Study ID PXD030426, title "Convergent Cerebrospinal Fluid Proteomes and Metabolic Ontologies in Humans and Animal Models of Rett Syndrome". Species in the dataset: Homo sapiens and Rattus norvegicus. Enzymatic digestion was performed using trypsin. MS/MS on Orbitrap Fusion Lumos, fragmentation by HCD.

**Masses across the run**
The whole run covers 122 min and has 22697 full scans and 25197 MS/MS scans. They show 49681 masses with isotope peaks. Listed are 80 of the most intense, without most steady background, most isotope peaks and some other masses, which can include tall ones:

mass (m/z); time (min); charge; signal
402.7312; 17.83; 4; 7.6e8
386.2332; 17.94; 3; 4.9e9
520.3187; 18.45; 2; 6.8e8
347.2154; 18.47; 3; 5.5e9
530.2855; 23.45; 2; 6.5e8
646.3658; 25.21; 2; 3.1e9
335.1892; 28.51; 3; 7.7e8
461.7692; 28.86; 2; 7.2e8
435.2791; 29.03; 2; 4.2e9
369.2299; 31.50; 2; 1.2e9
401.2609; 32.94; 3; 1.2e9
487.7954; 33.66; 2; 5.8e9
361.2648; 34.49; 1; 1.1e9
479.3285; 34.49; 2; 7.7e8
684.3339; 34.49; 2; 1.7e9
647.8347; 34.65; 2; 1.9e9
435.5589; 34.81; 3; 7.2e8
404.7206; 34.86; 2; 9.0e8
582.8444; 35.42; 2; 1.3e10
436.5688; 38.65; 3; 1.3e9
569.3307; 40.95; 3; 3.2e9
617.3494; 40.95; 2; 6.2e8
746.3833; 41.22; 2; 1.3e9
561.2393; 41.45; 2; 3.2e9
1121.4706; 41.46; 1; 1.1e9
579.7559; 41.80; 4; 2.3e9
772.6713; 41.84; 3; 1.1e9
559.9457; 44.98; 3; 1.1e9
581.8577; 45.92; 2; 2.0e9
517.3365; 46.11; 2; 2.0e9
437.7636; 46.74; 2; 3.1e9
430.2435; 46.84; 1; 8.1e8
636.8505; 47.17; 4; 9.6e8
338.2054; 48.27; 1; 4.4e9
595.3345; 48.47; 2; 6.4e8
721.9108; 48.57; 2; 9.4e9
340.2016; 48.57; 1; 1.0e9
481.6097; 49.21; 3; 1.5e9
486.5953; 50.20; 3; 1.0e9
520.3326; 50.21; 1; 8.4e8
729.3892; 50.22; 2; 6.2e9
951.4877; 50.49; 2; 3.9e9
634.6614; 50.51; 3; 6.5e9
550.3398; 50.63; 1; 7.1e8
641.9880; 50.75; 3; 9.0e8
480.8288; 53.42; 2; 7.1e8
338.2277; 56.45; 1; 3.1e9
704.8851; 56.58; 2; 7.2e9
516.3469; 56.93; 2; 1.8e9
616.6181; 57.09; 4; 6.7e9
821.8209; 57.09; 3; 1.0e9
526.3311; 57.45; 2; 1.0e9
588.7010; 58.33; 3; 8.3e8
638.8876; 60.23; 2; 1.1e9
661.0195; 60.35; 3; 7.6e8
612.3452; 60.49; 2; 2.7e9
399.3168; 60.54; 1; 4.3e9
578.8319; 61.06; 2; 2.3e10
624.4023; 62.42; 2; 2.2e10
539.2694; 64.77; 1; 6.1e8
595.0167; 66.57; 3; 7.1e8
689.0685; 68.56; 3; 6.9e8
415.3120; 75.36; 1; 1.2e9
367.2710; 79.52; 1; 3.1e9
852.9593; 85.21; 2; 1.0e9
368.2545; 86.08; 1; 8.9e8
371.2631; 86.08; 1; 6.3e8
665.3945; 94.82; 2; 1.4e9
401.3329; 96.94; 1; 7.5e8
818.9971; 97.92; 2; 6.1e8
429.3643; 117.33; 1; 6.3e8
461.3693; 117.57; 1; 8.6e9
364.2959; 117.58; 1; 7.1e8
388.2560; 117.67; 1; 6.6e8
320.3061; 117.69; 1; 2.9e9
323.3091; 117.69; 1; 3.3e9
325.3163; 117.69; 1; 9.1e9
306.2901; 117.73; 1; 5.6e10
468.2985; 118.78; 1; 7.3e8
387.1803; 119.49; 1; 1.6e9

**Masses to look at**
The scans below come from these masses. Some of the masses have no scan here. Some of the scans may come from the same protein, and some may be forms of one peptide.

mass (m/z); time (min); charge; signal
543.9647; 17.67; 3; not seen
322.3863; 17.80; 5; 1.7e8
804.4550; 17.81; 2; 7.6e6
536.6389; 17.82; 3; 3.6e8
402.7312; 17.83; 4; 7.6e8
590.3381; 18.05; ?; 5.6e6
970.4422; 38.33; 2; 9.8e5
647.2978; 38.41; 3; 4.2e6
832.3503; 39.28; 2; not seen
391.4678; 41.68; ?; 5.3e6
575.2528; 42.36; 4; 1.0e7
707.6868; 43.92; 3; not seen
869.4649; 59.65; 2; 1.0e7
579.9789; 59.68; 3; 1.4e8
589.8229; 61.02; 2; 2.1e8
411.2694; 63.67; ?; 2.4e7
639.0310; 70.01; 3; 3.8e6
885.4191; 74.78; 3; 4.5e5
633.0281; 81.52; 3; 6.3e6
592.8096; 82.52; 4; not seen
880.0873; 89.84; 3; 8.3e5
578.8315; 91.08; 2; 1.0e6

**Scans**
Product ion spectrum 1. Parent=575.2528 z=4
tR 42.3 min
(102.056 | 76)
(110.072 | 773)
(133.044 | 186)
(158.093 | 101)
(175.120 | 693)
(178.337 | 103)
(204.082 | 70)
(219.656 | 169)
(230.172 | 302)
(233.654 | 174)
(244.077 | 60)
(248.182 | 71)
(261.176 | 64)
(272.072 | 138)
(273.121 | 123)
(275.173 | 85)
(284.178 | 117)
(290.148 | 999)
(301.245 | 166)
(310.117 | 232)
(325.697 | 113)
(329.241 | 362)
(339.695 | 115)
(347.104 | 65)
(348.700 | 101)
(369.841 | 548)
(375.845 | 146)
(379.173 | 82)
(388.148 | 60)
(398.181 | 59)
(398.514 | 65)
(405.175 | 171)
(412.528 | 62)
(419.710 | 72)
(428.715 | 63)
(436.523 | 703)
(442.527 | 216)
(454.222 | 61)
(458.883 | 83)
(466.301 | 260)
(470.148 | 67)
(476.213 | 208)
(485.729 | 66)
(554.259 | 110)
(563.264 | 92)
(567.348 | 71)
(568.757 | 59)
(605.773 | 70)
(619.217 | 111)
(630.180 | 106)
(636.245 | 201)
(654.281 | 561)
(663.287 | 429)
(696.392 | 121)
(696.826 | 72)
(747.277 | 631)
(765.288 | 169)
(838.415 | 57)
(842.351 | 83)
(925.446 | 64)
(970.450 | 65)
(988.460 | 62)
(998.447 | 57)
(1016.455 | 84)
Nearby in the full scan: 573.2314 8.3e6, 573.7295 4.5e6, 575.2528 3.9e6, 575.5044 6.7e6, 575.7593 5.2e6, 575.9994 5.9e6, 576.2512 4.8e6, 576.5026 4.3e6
Peak assignments: 175.120 -> y1, 290.148 -> y2, 405.175 -> y3, 476.213 -> y4, 636.245 -> y5, 765.288 -> y6, 329.241 -> b1, 466.301 -> b2, 233.654 -> b2++, 567.348 -> b3, 284.178 -> b3++, 696.392 -> b4, 348.700 -> b4++, 428.715 -> b5++, 1016.455 -> b6, 605.773 -> b8++, 654.281 -> b9++, 436.523 -> b9+++, 158.093 -> y1-NH3, 273.121 -> y2-NH3, 388.148 -> y3-NH3, 619.217 -> y5-NH3, 310.117 -> y5-NH3++, 747.277 -> y6-H2O, 275.173 -> b3-H2O++, 339.695 -> b4-H2O++, 838.415 -> b5-H2O, 419.710 -> b5-H2O++, 998.447 -> b6-H2O, 301.245 -> a1, 988.460 -> a6, 347.104 -> internal C(cam)AD, 102.056 -> imm. E, 110.072 -> imm. H, 133.044 -> imm. C(cam), 230.172 -> intact tag
Match: (tmt)-VHTEC(cam)C(cam)HGD(-h2o)LLEC(cam)ADDR
Confidence: 0.60
Alternative assignments: (tmt)-VHTEC(cam)C(cam)HGDLLE(-h2o)C(cam)ADDR (confidence 0.20)
Positional isomers that this scan does not fully resolve.
Protein: Albumin (ALB, P02768, Homo sapiens)

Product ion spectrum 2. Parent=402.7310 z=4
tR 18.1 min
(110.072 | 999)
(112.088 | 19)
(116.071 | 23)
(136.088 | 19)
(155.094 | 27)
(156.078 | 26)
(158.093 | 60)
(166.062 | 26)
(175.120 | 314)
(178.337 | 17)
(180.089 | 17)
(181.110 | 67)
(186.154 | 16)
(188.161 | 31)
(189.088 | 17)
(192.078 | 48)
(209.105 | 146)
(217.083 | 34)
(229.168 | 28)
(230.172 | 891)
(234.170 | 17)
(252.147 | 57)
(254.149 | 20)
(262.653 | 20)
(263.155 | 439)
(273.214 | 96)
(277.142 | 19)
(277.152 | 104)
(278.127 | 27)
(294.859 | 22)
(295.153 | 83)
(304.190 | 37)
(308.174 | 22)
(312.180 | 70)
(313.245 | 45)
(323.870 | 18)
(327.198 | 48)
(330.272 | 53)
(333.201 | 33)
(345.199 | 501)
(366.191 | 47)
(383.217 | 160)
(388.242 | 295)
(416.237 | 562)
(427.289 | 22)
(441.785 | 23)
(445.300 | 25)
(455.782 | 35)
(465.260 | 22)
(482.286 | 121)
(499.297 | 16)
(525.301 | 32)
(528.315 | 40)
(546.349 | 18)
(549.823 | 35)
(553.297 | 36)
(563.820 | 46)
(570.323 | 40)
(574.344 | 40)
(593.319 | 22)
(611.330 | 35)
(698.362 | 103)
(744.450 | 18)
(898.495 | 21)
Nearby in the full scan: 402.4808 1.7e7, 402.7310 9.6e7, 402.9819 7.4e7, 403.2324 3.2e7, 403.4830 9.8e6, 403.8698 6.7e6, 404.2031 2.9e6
Peak assignments: 175.120 -> y1, 312.180 -> y2, 383.217 -> y3, 482.286 -> y4, 611.330 -> y5, 698.362 -> y6, 528.315 -> y7++, 345.199 -> b1, 416.237 -> b2, 553.297 -> b3, 277.152 -> b3++, 455.782 -> b4++, 304.190 -> b4+++, 499.297 -> b5++, 333.201 -> b5+++, 563.820 -> b6++, 158.093 -> y1-NH3, 295.153 -> y2-NH3, 366.191 -> y3-NH3, 465.260 -> y4-NH3, 593.319 -> y5-H2O, 388.242 -> a2, 525.301 -> a3, 181.110 -> internal AH-CO, 189.088 -> internal SE-CO, 209.105 -> internal AH, 217.083 -> internal SE, 308.174 -> internal VAH, 427.289 -> internal K(tmt)S-H2O, 445.300 -> internal K(tmt)S, 574.344 -> internal K(tmt)SE, 110.072 -> imm. H, 112.088 -> imm. R-NH3, 230.172 -> intact tag
Match: (tmt)-DAHK(tmt)SEVAHR
Confidence: 0.99
Protein: Albumin (ALB, P02768, Homo sapiens)

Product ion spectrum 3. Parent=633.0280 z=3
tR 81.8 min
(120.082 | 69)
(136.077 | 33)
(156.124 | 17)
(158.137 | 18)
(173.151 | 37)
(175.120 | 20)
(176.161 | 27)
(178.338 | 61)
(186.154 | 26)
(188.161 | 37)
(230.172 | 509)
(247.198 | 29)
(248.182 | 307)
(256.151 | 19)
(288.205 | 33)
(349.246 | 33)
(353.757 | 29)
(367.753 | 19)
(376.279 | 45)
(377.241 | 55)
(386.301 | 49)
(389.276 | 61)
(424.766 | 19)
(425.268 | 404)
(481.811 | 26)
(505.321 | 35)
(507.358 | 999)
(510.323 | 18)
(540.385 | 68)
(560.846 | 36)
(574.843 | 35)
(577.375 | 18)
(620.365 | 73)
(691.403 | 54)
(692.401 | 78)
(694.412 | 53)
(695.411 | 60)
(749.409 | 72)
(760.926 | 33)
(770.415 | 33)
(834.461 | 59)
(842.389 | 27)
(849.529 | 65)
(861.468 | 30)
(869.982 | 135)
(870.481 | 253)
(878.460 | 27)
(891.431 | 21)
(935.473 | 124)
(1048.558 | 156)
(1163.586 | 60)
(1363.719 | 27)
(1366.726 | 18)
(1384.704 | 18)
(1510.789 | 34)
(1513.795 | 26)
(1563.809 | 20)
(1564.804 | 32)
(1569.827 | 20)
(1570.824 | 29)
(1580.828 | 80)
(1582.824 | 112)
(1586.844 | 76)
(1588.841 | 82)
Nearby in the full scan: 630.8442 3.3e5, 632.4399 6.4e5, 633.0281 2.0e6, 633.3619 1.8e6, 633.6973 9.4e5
Peak assignments: 376.279 -> y1, 620.365 -> y3, 749.409 -> y4, 878.460 -> y5, 935.473 -> y6, 1048.558 -> y7, 1163.586 -> y8, 760.926 -> y9++, 377.241 -> b1, 367.753 -> b2++, 849.529 -> b3, 425.268 -> b3++, 481.811 -> b4++, 510.323 -> b5++, 574.843 -> b6++, 349.246 -> a1, 120.082 -> imm. F, 230.172 -> intact tag
Match: (tmt)-FK(tmt)DLGEEN(-nh3)FK(tmt)
Confidence: 0.75
Protein: Albumin (ALB, P02768, Homo sapiens), if the peptide is right

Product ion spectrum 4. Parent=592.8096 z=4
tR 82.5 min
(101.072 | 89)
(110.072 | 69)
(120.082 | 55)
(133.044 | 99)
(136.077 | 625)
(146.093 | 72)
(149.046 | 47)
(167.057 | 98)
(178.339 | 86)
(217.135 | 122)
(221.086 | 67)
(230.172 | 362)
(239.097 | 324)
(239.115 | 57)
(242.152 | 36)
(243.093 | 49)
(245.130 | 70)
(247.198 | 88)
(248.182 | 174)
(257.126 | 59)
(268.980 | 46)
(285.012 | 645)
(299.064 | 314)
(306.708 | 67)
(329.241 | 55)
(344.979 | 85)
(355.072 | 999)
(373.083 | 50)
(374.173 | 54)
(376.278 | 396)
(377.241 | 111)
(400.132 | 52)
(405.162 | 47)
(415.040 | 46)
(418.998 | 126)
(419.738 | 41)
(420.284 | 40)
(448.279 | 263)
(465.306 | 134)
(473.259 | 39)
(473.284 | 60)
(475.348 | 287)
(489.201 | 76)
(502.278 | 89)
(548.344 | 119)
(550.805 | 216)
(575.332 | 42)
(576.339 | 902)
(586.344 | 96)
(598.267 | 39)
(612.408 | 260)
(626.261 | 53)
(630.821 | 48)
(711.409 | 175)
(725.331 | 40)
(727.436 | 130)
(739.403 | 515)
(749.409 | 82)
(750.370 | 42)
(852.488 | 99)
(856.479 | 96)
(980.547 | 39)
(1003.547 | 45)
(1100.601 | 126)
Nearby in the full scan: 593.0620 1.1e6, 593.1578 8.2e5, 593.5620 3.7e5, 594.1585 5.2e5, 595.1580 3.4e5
Peak assignments: 376.278 -> y1, 475.348 -> y2, 612.408 -> y3, 306.708 -> y3++, 727.436 -> y4, 856.479 -> y5, 1003.547 -> y6, 502.278 -> y6++, 1100.601 -> y7, 550.805 -> y7++, 630.821 -> y8++, 377.241 -> b1, 448.279 -> b2, 576.339 -> b3, 739.403 -> b4, 852.488 -> b5, 980.547 -> b6, 419.738 -> y5-H2O++, 750.370 -> y10-NH3++, 420.284 -> a2, 548.344 -> a3, 711.409 -> a4, 217.135 -> internal PF-CO, 242.152 -> internal LQ, 245.130 -> internal PF, 257.126 -> internal QQ, 374.173 -> internal PFE, 405.162 -> internal C(cam)PF, 489.201 -> internal PFED, 626.261 -> internal PFEDH, 725.331 -> internal PFEDHV, 101.072 -> imm. Q, 110.072 -> imm. H, 120.082 -> imm. F, 133.044 -> imm. C(cam), 136.077 -> imm. Y, 230.172 -> intact tag
Match: (tmt)-FAQYLQQC(cam)PFEDHVK(tmt)
Confidence: 0.99
Protein: Albumin (ALB, P02768, Homo sapiens)

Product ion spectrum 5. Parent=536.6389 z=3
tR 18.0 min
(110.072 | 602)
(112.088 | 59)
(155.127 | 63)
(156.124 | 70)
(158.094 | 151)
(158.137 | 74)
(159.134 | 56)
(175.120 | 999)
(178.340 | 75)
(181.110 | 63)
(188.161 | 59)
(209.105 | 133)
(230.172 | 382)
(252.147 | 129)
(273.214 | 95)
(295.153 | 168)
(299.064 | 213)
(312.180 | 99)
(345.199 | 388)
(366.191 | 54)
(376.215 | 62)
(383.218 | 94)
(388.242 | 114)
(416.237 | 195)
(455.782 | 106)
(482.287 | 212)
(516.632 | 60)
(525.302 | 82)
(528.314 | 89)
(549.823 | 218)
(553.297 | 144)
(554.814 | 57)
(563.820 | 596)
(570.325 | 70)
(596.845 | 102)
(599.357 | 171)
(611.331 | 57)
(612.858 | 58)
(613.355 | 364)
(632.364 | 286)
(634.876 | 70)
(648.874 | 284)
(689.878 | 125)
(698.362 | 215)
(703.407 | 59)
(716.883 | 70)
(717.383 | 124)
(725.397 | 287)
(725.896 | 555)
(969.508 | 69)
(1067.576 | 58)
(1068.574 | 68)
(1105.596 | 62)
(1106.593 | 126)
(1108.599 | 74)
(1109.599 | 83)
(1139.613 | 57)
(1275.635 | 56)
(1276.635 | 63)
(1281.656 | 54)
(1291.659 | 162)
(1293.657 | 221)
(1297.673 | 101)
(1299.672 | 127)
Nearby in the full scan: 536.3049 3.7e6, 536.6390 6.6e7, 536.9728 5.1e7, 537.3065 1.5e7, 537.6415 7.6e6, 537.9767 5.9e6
Same neutral mass as scan 2, in a different charge state and at about the same time. Shared peaks include scan 2's b6++, y1, y2, y3, y4, y5, y6 and y7++.
Peak assignments: 175.120 -> y1, 312.180 -> y2, 383.218 -> y3, 482.287 -> y4, 611.331 -> y5, 698.362 -> y6, 528.314 -> y7++, 596.845 -> y8++, 632.364 -> y9++, 345.199 -> b1, 416.237 -> b2, 553.297 -> b3, 455.782 -> b4++, 563.820 -> b6++, 613.355 -> b7++, 648.874 -> b8++, 158.094 -> y1-NH3, 295.153 -> y2-NH3, 366.191 -> y3-NH3, 1109.599 -> b6-NH3, 554.814 -> b6-H2O++, 388.242 -> a2, 525.302 -> a3, 181.110 -> internal AH-CO, 209.105 -> internal AH, 110.072 -> imm. H, 112.088 -> imm. R-NH3, 230.172 -> intact tag
Match: (tmt)-DAHK(tmt)SEVAHR
Confidence: 0.99
Protein: Albumin (ALB, P02768, Homo sapiens)

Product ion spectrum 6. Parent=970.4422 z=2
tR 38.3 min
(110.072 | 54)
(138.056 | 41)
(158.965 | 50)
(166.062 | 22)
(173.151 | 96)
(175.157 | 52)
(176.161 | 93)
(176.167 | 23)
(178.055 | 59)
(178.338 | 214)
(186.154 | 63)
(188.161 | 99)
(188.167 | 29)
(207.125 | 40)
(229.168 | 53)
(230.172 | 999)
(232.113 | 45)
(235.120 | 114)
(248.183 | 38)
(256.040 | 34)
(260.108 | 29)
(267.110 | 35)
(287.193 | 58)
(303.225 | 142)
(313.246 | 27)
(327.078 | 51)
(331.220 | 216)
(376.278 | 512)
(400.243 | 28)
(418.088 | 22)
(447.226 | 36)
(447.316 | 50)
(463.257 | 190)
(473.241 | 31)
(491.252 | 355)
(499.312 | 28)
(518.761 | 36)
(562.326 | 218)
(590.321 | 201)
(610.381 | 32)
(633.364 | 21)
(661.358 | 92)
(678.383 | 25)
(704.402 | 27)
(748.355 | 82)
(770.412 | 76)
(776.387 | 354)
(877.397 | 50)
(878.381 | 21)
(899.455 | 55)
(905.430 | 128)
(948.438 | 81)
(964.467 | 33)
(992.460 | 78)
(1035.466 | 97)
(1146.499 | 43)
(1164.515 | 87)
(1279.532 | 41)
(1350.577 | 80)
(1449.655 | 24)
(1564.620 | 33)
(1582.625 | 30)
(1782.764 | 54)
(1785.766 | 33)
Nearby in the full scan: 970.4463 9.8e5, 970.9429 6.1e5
Peak assignments: 376.278 -> y1, 748.355 -> y4, 877.397 -> y5, 948.438 -> y6, 1035.466 -> y7, 1164.515 -> y8, 1279.532 -> y9, 1350.577 -> y10, 1449.655 -> y11, 331.220 -> b1, 491.252 -> b2, 590.321 -> b3, 661.358 -> b4, 776.387 -> b5, 905.430 -> b6, 992.460 -> b7, 1564.620 -> b12, 1146.499 -> y8-H2O, 473.241 -> b2-H2O, 303.225 -> a1, 463.257 -> a2, 562.326 -> a3, 633.364 -> a4, 964.467 -> a7, 232.113 -> internal C(cam)V-CO, 260.108 -> internal C(cam)V, 230.172 -> intact tag
Match: (tmt)-TC(cam)VADESAEN(-nh3)C(cam)DK(tmt)
Confidence: 0.75
Protein: Albumin (ALB, P02768, Homo sapiens), if the peptide is right

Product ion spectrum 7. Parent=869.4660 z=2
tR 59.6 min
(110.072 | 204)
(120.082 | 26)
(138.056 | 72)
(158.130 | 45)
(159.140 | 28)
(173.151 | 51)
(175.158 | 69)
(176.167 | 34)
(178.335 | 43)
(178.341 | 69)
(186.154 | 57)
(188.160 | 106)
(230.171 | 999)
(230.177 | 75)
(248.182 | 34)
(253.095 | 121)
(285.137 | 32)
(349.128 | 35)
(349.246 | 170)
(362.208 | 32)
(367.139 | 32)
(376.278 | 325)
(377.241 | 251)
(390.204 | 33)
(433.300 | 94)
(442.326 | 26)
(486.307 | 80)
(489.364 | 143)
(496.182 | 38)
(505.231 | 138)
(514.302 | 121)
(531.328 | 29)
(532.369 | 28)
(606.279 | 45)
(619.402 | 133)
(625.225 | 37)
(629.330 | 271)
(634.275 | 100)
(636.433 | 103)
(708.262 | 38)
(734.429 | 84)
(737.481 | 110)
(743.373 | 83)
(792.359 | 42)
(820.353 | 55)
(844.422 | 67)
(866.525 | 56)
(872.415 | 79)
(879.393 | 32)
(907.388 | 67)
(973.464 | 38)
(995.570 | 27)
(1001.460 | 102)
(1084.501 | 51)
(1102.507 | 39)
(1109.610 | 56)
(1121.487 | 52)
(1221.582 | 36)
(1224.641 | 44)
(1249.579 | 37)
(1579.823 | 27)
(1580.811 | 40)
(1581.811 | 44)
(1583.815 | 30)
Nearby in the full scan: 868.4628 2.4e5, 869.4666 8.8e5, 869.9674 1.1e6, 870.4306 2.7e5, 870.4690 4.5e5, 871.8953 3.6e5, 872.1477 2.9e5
Peak assignments: 376.278 -> y1, 489.364 -> y2, 636.433 -> y3, 737.481 -> y4, 866.525 -> y5, 995.570 -> y6, 1109.610 -> y7, 1224.641 -> y8, 377.241 -> b1, 514.302 -> b2, 629.330 -> b3, 743.373 -> b4, 872.415 -> b5, 1001.460 -> b6, 1102.507 -> b7, 1249.579 -> b8, 619.402 -> y3-NH3, 1084.501 -> b7-H2O, 349.246 -> a1, 486.307 -> a2, 844.422 -> a5, 973.464 -> a6, 1221.582 -> a8, 253.095 -> internal HD, 362.208 -> internal TFL, 367.139 -> internal HDN, 496.182 -> internal HDNE, 110.072 -> imm. H, 120.082 -> imm. F, 230.171 -> intact tag
Match: (tmt)-FHDNEETFLK(tmt)
Confidence: 0.99
Protein: Albumin (ALB, P02768, Homo sapiens)

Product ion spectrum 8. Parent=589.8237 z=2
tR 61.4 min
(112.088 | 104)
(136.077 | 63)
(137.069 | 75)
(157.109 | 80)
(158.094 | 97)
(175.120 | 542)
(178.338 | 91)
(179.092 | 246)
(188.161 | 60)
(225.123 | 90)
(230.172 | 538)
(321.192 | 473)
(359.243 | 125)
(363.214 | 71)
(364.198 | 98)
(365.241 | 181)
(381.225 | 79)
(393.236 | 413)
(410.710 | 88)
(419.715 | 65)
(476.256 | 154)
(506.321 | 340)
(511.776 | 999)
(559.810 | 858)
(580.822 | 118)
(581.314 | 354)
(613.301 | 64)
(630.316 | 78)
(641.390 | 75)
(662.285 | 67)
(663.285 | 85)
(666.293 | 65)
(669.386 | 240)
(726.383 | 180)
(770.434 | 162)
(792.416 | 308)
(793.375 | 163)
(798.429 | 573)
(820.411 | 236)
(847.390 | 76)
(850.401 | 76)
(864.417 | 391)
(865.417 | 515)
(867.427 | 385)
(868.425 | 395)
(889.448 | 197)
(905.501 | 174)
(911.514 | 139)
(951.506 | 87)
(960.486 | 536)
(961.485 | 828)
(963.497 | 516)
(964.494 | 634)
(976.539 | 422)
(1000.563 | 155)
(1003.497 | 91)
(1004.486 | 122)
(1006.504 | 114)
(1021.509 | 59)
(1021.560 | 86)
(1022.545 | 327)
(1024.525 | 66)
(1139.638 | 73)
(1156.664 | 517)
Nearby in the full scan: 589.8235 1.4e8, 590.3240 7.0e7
Peak assignments: 175.120 -> y1, 359.243 -> y3, 393.236 -> b1, 506.321 -> b2, 669.386 -> b3, 820.411 -> b4, 157.109 -> y1-H2O, 158.094 -> y1-NH3, 365.241 -> a1, 641.390 -> a3, 792.416 -> a4, 580.822 -> prec-H2O++, 581.314 -> prec-NH3++, 112.088 -> imm. R-NH3, 136.077 -> imm. Y, 230.172 -> intact tag
Match: (tmt)-YLYEIAR plus a sodium ion in place of a proton (+21.982 Da), site not determined
Confidence: 0.90
Protein: Albumin (ALB, P02768, Homo sapiens)

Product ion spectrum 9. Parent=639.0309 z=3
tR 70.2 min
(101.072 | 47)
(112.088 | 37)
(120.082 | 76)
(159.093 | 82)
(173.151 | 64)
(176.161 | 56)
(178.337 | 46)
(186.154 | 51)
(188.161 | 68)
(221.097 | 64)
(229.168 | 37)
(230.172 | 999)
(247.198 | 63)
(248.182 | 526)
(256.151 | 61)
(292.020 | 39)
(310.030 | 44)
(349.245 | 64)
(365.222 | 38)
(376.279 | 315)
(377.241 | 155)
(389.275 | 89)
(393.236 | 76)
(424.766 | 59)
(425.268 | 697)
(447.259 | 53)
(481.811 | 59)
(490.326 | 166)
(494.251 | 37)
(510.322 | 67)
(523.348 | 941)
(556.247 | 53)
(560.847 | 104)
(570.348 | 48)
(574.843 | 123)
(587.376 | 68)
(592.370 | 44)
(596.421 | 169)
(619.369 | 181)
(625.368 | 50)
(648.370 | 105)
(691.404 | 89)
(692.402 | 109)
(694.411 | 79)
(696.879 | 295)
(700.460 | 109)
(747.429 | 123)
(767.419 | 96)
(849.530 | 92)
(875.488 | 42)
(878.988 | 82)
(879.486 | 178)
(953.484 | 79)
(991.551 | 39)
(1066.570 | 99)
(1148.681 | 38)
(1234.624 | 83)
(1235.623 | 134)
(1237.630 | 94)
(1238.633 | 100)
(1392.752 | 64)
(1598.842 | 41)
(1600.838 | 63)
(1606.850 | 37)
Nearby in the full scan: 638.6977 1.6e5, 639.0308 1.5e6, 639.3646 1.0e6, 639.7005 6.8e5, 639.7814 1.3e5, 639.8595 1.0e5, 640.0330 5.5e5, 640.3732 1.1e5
Peak assignments: 376.279 -> y1, 523.348 -> y2, 767.419 -> y4, 953.484 -> y6, 1066.570 -> y7, 377.241 -> b1, 849.530 -> b3, 425.268 -> b3++, 481.811 -> b4++, 510.322 -> b5++, 1148.681 -> b6, 574.843 -> b6++, 1392.752 -> b8, 696.879 -> b8++, 349.245 -> a1, 120.082 -> imm. F, 230.172 -> intact tag
Match: (tmt)-FK(tmt)DLGEEN(deam)FK(tmt)
Confidence: 0.99
Protein: Albumin (ALB, P02768, Homo sapiens)

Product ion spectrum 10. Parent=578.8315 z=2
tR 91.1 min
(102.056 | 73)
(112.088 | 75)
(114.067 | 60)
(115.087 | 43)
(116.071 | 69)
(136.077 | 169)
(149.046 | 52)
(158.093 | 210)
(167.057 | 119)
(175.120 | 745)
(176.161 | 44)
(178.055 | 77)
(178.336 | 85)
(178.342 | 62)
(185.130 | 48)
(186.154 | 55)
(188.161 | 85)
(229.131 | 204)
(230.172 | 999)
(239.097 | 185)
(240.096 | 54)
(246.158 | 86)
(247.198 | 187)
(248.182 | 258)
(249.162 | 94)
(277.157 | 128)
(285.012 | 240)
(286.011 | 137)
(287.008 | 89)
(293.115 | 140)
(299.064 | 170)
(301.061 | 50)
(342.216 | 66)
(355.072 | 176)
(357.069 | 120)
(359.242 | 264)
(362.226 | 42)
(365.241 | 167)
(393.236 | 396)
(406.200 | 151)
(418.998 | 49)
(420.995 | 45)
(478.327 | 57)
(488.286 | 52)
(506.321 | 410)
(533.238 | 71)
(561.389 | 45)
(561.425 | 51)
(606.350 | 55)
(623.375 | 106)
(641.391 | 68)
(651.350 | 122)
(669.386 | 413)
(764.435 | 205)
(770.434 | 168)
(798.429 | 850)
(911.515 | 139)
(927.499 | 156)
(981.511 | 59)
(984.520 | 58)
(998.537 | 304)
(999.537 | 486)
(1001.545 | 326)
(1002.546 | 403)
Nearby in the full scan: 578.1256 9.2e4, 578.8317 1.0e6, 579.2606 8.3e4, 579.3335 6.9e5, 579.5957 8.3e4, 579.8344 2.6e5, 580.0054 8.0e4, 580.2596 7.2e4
Compared with scan 8, the neutral mass is about 21.98 Da lighter. The peaks in common include that scan's b1, b2, b3, y1 and y3. Shifted by that mass: that scan's b4 to 798.429.
Peak assignments: 175.120 -> y1, 246.158 -> y2, 359.242 -> y3, 488.286 -> y4, 651.350 -> y5, 764.435 -> y6, 393.236 -> b1, 506.321 -> b2, 669.386 -> b3, 798.429 -> b4, 911.515 -> b5, 158.093 -> y1-NH3, 229.131 -> y2-NH3, 342.216 -> y3-NH3, 365.241 -> a1, 478.327 -> a2, 641.391 -> a3, 770.434 -> a4, 185.130 -> internal IA, 249.162 -> internal LY-CO, 277.157 -> internal LY, 293.115 -> internal YE, 406.200 -> internal LYE, 102.056 -> imm. E, 112.088 -> imm. R-NH3, 136.077 -> imm. Y, 230.172 -> intact tag
Match: (tmt)-YLYEIAR
Confidence: 0.99
Protein: Albumin (ALB, P02768, Homo sapiens)

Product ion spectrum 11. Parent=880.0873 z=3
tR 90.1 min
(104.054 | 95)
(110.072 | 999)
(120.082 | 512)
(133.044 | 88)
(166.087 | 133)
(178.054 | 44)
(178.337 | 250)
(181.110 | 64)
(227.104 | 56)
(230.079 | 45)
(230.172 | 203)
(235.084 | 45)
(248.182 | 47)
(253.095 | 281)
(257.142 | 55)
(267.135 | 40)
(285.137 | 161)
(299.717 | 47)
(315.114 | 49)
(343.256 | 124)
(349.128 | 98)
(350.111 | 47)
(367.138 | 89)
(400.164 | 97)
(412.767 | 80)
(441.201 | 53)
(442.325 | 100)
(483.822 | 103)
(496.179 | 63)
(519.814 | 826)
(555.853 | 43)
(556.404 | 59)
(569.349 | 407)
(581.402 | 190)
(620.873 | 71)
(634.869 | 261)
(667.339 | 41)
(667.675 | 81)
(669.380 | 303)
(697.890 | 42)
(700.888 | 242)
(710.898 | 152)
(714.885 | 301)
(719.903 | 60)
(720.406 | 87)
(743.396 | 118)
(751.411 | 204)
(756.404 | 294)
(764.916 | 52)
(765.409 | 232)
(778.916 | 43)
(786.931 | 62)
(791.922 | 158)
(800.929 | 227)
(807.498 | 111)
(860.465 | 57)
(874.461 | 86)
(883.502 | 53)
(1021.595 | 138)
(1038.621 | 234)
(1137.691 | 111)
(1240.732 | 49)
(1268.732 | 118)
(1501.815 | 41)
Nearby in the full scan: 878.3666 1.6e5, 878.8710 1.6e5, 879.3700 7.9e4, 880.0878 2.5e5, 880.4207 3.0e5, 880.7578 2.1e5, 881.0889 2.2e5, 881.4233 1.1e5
Peak assignments: 166.087 -> y1, 267.135 -> y2, 343.256 -> b1, 442.325 -> b2, 299.717 -> b3++, 412.767 -> b5++, 1038.621 -> b7, 519.814 -> b7++, 1137.691 -> b8, 569.349 -> b8++, 1268.732 -> b9, 634.869 -> b9++, 714.885 -> b10++, 765.409 -> b11++, 800.929 -> b12++, 874.461 -> b13++, 581.402 -> b3-NH3, 807.498 -> b5-NH3, 1021.595 -> b7-NH3, 756.404 -> b11-H2O++, 791.922 -> b12-H2O++, 1240.732 -> a9, 227.104 -> internal PE, 230.079 -> internal DN, 253.095 -> internal HD, 257.142 -> internal FH-CO, 285.137 -> internal FH, 367.138 -> internal HDN, 400.164 -> internal FHD, 441.201 -> internal PEVD, 496.179 -> internal HDNE, 104.054 -> imm. M, 110.072 -> imm. H, 120.082 -> imm. F, 133.044 -> imm. C(cam), 230.172 -> intact tag
Match: (tmt)-LVRPEVDVMC(cam)TAFHDNEETF
Confidence: 0.99
Protein: Albumin (ALB, P02768, Homo sapiens)

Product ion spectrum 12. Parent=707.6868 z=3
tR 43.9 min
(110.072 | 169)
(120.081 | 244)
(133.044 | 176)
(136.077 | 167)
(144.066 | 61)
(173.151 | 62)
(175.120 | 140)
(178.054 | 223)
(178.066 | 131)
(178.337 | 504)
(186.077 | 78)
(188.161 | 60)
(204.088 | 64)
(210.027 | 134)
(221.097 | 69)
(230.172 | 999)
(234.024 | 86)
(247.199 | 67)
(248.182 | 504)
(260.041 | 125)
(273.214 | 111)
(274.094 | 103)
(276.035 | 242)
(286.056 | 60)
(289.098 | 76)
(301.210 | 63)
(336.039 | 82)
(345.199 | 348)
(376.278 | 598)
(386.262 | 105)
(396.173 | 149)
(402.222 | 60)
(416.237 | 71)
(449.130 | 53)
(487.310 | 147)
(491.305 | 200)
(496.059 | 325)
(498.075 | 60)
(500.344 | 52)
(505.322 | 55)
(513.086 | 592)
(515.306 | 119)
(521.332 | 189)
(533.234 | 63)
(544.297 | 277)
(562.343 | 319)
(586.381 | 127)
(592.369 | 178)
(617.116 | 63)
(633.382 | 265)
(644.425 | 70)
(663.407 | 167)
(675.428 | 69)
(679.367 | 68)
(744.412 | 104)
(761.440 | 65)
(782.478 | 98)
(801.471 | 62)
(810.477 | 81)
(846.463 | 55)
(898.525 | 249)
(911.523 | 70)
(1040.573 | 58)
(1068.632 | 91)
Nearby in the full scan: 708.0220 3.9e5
Peak assignments: 376.278 -> y1, 491.305 -> y2, 562.343 -> y3, 633.382 -> y4, 761.440 -> y5, 521.332 -> b2, 592.369 -> b3, 663.407 -> b4, 810.477 -> b5, 911.523 -> b6, 1040.573 -> b7, 744.412 -> y5-NH3, 782.478 -> a5, 449.130 -> internal C(cam)C(cam)Q, 500.344 -> internal K(tmt)AA, 120.081 -> imm. F, 133.044 -> imm. C(cam), 136.077 -> imm. Y, 230.172 -> intact tag
Match: YK(tmt)AAFTEC(cam)C(cam)QAADK(tmt)
Confidence: 0.99
Protein: Albumin (ALB, P02768, Homo sapiens)

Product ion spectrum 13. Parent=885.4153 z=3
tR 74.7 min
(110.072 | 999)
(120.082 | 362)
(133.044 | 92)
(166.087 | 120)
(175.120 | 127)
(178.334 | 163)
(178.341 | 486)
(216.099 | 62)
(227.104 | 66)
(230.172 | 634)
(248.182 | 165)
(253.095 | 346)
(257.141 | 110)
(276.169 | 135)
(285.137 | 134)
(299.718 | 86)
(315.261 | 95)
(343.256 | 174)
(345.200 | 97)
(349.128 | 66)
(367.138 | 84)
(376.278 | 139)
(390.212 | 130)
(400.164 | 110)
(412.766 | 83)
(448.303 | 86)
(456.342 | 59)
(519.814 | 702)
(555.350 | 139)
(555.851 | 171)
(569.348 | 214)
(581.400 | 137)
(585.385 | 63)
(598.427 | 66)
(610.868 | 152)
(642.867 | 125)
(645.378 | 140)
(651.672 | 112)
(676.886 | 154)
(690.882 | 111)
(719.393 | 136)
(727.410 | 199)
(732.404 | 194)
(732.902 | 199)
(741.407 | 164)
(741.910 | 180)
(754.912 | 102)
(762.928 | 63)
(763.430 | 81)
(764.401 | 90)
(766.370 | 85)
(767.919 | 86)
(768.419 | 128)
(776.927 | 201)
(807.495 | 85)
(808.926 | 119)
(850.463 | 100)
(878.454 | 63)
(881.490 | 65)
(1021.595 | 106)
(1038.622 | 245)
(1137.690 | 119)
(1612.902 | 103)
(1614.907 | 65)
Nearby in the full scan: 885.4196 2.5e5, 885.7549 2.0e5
Relative to scan 11, the neutral mass is about 15.98 Da heavier. Shared peaks include that scan's b1, b3++, b5++, b7, b7++, b8, b8++ and y1. Shifted by that mass, divided by the ion's charge: scan 11's b9++ to 642.867, b12++ to 808.926.
Peak assignments: 166.087 -> y1, 343.256 -> b1, 598.427 -> b3, 299.718 -> b3++, 412.766 -> b5++, 1038.622 -> b7, 519.814 -> b7++, 1137.690 -> b8, 569.348 -> b8++, 642.867 -> b9++, 808.926 -> b12++, 581.400 -> b3-NH3, 807.495 -> b5-NH3, 1021.595 -> b7-NH3, 764.401 -> b11-H2O++, 315.261 -> a1, 367.138 -> internal HDN, 400.164 -> internal FHD, 110.072 -> imm. H, 120.082 -> imm. F, 133.044 -> imm. C(cam), 230.172 -> intact tag
Match: (tmt)-LVRPEVDVM(ox)C(cam)TAFHDNEETF
Confidence: 0.80
Protein: Albumin (ALB, P02768, Homo sapiens), if the peptide is right

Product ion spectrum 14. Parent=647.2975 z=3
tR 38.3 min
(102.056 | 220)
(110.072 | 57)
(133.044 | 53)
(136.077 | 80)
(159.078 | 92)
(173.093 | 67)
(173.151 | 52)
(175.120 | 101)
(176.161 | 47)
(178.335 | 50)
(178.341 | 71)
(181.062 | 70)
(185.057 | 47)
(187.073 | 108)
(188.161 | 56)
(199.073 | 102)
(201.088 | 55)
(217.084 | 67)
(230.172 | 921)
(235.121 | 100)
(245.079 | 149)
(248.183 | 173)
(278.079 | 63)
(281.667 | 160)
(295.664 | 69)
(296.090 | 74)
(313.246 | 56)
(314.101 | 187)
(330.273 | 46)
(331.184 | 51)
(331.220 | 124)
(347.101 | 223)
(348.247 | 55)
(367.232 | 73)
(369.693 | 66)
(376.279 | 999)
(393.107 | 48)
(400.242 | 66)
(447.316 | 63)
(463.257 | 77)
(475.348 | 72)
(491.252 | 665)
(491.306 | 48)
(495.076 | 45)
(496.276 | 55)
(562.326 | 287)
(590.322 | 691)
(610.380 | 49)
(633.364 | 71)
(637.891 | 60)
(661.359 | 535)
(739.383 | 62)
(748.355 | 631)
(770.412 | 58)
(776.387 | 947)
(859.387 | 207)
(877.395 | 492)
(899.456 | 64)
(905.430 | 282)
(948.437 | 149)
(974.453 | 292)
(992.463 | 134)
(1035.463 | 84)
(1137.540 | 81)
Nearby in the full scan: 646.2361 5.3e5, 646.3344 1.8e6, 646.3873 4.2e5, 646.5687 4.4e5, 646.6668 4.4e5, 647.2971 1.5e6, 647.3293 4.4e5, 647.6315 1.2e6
Peak assignments: 376.279 -> y1, 491.306 -> y2, 748.355 -> y4, 877.395 -> y5, 948.437 -> y6, 1035.463 -> y7, 331.220 -> b1, 491.252 -> b2, 590.322 -> b3, 661.359 -> b4, 776.387 -> b5, 905.430 -> b6, 992.463 -> b7, 859.387 -> y5-H2O, 974.453 -> b7-H2O, 463.257 -> a2, 562.326 -> a3, 633.364 -> a4, 159.078 -> internal SA, 173.093 -> internal AE-CO, 187.073 -> internal AD, 199.073 -> internal ES-H2O, 201.088 -> internal AE, 217.084 -> internal ES, 245.079 -> internal DE, 102.056 -> imm. E, 133.044 -> imm. C(cam), 230.172 -> intact tag
Match: (tmt)-TC(cam)VADESAEN(-nh3)C(cam)DK(tmt)
Confidence: 0.75
Protein: Albumin (ALB, P02768, Homo sapiens), if the peptide is right

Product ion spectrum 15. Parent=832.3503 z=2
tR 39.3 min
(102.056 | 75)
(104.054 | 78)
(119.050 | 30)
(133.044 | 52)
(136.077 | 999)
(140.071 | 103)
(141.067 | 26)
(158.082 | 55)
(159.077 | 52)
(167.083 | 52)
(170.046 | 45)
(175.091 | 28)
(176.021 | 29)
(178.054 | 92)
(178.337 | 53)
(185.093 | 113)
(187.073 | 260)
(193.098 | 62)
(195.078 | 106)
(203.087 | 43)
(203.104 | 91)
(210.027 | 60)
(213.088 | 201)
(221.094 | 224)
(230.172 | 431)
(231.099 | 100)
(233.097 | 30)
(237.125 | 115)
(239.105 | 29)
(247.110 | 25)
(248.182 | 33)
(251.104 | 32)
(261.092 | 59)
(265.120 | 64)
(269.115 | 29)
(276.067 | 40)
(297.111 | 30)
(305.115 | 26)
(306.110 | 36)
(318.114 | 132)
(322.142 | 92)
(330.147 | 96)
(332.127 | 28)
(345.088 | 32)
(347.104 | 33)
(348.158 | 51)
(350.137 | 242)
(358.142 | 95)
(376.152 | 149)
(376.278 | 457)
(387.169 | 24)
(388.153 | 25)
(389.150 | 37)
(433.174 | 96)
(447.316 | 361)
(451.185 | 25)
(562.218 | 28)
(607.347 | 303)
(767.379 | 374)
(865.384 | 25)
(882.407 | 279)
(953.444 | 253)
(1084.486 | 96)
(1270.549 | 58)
Peak assignments: 376.278 -> y1, 447.316 -> y2, 607.347 -> y3, 767.379 -> y4, 882.407 -> y5, 953.444 -> y6, 1084.486 -> y7, 1270.549 -> y9, 231.099 -> b2, 451.185 -> b4, 865.384 -> y5-NH3, 213.088 -> b2-H2O, 376.152 -> b3-H2O, 433.174 -> b4-H2O, 562.218 -> b5-H2O, 102.056 -> a1, 203.104 -> a2, 159.077 -> internal GE-CO, 175.091 -> internal MA-CO, 187.073 -> internal GE, 193.098 -> internal YG-CO, 203.087 -> internal MA, 221.094 -> internal YG, 233.097 -> internal EM-CO, 237.125 -> internal TY-CO, 247.110 -> internal TY-H2O, 261.092 -> internal EM, 265.120 -> internal TY, 276.067 -> internal DC(cam), 318.114 -> internal GEM, 322.142 -> internal TYG, 332.127 -> internal YGE-H2O, 347.104 -> internal ADC(cam), 350.137 -> internal YGE, 389.150 -> internal GEMA, 104.054 -> imm. M, 133.044 -> imm. C(cam), 136.077 -> imm. Y, 230.172 -> intact tag
Match: ETYGEMADC(cam)C(cam)AK(tmt)
Confidence: 0.99
Protein: Albumin (ALB, P02768, Homo sapiens)

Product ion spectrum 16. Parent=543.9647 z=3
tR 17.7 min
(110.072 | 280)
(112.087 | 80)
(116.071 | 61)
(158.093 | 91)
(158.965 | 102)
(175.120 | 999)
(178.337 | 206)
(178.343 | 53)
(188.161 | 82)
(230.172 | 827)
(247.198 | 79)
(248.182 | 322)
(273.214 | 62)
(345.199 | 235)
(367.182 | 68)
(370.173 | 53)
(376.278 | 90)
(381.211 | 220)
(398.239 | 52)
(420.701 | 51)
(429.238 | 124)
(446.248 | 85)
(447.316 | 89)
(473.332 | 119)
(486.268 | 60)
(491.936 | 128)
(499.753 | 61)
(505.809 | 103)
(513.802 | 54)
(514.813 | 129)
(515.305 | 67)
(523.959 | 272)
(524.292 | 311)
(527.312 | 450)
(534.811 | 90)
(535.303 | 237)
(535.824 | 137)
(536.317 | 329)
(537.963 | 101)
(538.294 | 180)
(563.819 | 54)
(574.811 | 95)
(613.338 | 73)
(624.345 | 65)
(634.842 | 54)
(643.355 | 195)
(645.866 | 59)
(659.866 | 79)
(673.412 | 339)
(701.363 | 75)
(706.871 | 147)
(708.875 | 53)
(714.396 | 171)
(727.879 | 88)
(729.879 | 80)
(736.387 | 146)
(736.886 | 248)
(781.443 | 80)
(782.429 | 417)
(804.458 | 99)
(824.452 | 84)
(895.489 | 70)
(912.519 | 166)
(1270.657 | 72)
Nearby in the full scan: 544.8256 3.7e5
Compared with scan 2, this peptide measures about 21.98 Da heavier. The peaks in common include scan 2's b1 and y1. Shifted by that mass, divided by the ion's charge: that scan's b6++ to 574.811.
Peak assignments: 175.120 -> y1, 643.355 -> y9++, 429.238 -> y9+++, 345.199 -> b1, 574.811 -> b6++, 624.345 -> b7++, 659.866 -> b8++, 158.093 -> y1-NH3, 634.842 -> y9-NH3++, 537.963 -> prec-H2O+++, 538.294 -> prec-NH3+++, 110.072 -> imm. H, 112.087 -> imm. R-NH3, 230.172 -> intact tag
Match: (tmt)-DAHK(tmt)SEVAHR and a sodium ion in place of a proton (+21.982 Da), position not fixed by the fragments
Confidence: 0.90
Protein: Albumin (ALB, P02768, Homo sapiens)

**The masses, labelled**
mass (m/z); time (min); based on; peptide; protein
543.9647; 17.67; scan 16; (tmt)-DAHK(tmt)SEVAHR plus a sodium ion in place of a proton (+21.982 Da), site not determined; ALB
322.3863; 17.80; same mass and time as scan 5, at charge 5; (tmt)-DAHK(tmt)SEVAHR; ALB
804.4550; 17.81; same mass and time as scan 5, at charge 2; (tmt)-DAHK(tmt)SEVAHR; ALB
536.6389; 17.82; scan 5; (tmt)-DAHK(tmt)SEVAHR; ALB
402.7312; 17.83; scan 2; (tmt)-DAHK(tmt)SEVAHR; ALB
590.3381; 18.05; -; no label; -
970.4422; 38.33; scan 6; (tmt)-TC(cam)VADESAEN(-nh3)C(cam)DK(tmt) (uncertain); ALB, if the peptide is right
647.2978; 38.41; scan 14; (tmt)-TC(cam)VADESAEN(-nh3)C(cam)DK(tmt) (uncertain); ALB, if the peptide is right
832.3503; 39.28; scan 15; ETYGEMADC(cam)C(cam)AK(tmt); ALB
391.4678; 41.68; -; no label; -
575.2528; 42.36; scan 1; (tmt)-VHTEC(cam)C(cam)HGD(-h2o)LLEC(cam)ADDR (site uncertain); ALB
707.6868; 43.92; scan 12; YK(tmt)AAFTEC(cam)C(cam)QAADK(tmt); ALB
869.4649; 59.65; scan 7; (tmt)-FHDNEETFLK(tmt); ALB
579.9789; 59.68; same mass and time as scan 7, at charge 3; (tmt)-FHDNEETFLK(tmt); ALB
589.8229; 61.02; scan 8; (tmt)-YLYEIAR + a sodium ion in place of a proton (+21.982 Da) (site open); ALB
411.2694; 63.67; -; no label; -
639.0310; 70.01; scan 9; (tmt)-FK(tmt)DLGEEN(deam)FK(tmt); ALB
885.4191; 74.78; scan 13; (tmt)-LVRPEVDVM(ox)C(cam)TAFHDNEETF (uncertain); ALB, if the peptide is right
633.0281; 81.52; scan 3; (tmt)-FK(tmt)DLGEEN(-nh3)FK(tmt) (uncertain); ALB, if the peptide is right
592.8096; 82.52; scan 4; (tmt)-FAQYLQQC(cam)PFEDHVK(tmt); ALB
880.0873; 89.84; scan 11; (tmt)-LVRPEVDVMC(cam)TAFHDNEETF; ALB
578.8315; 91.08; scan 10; (tmt)-YLYEIAR; ALB

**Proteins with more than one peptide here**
- Scans 1, 2, 4, 5, 7, 8, 9, 10, 11, 12, 15 and 16: 9 peptides of Albumin (ALB, P02768, Homo sapiens). These scans cover residues 25-44, 51-65, 106-117, 139-160, 162-168, 185-198 and 265-281 of its 609 residues. Scans 3, 6, 13 and 14 may belong here too.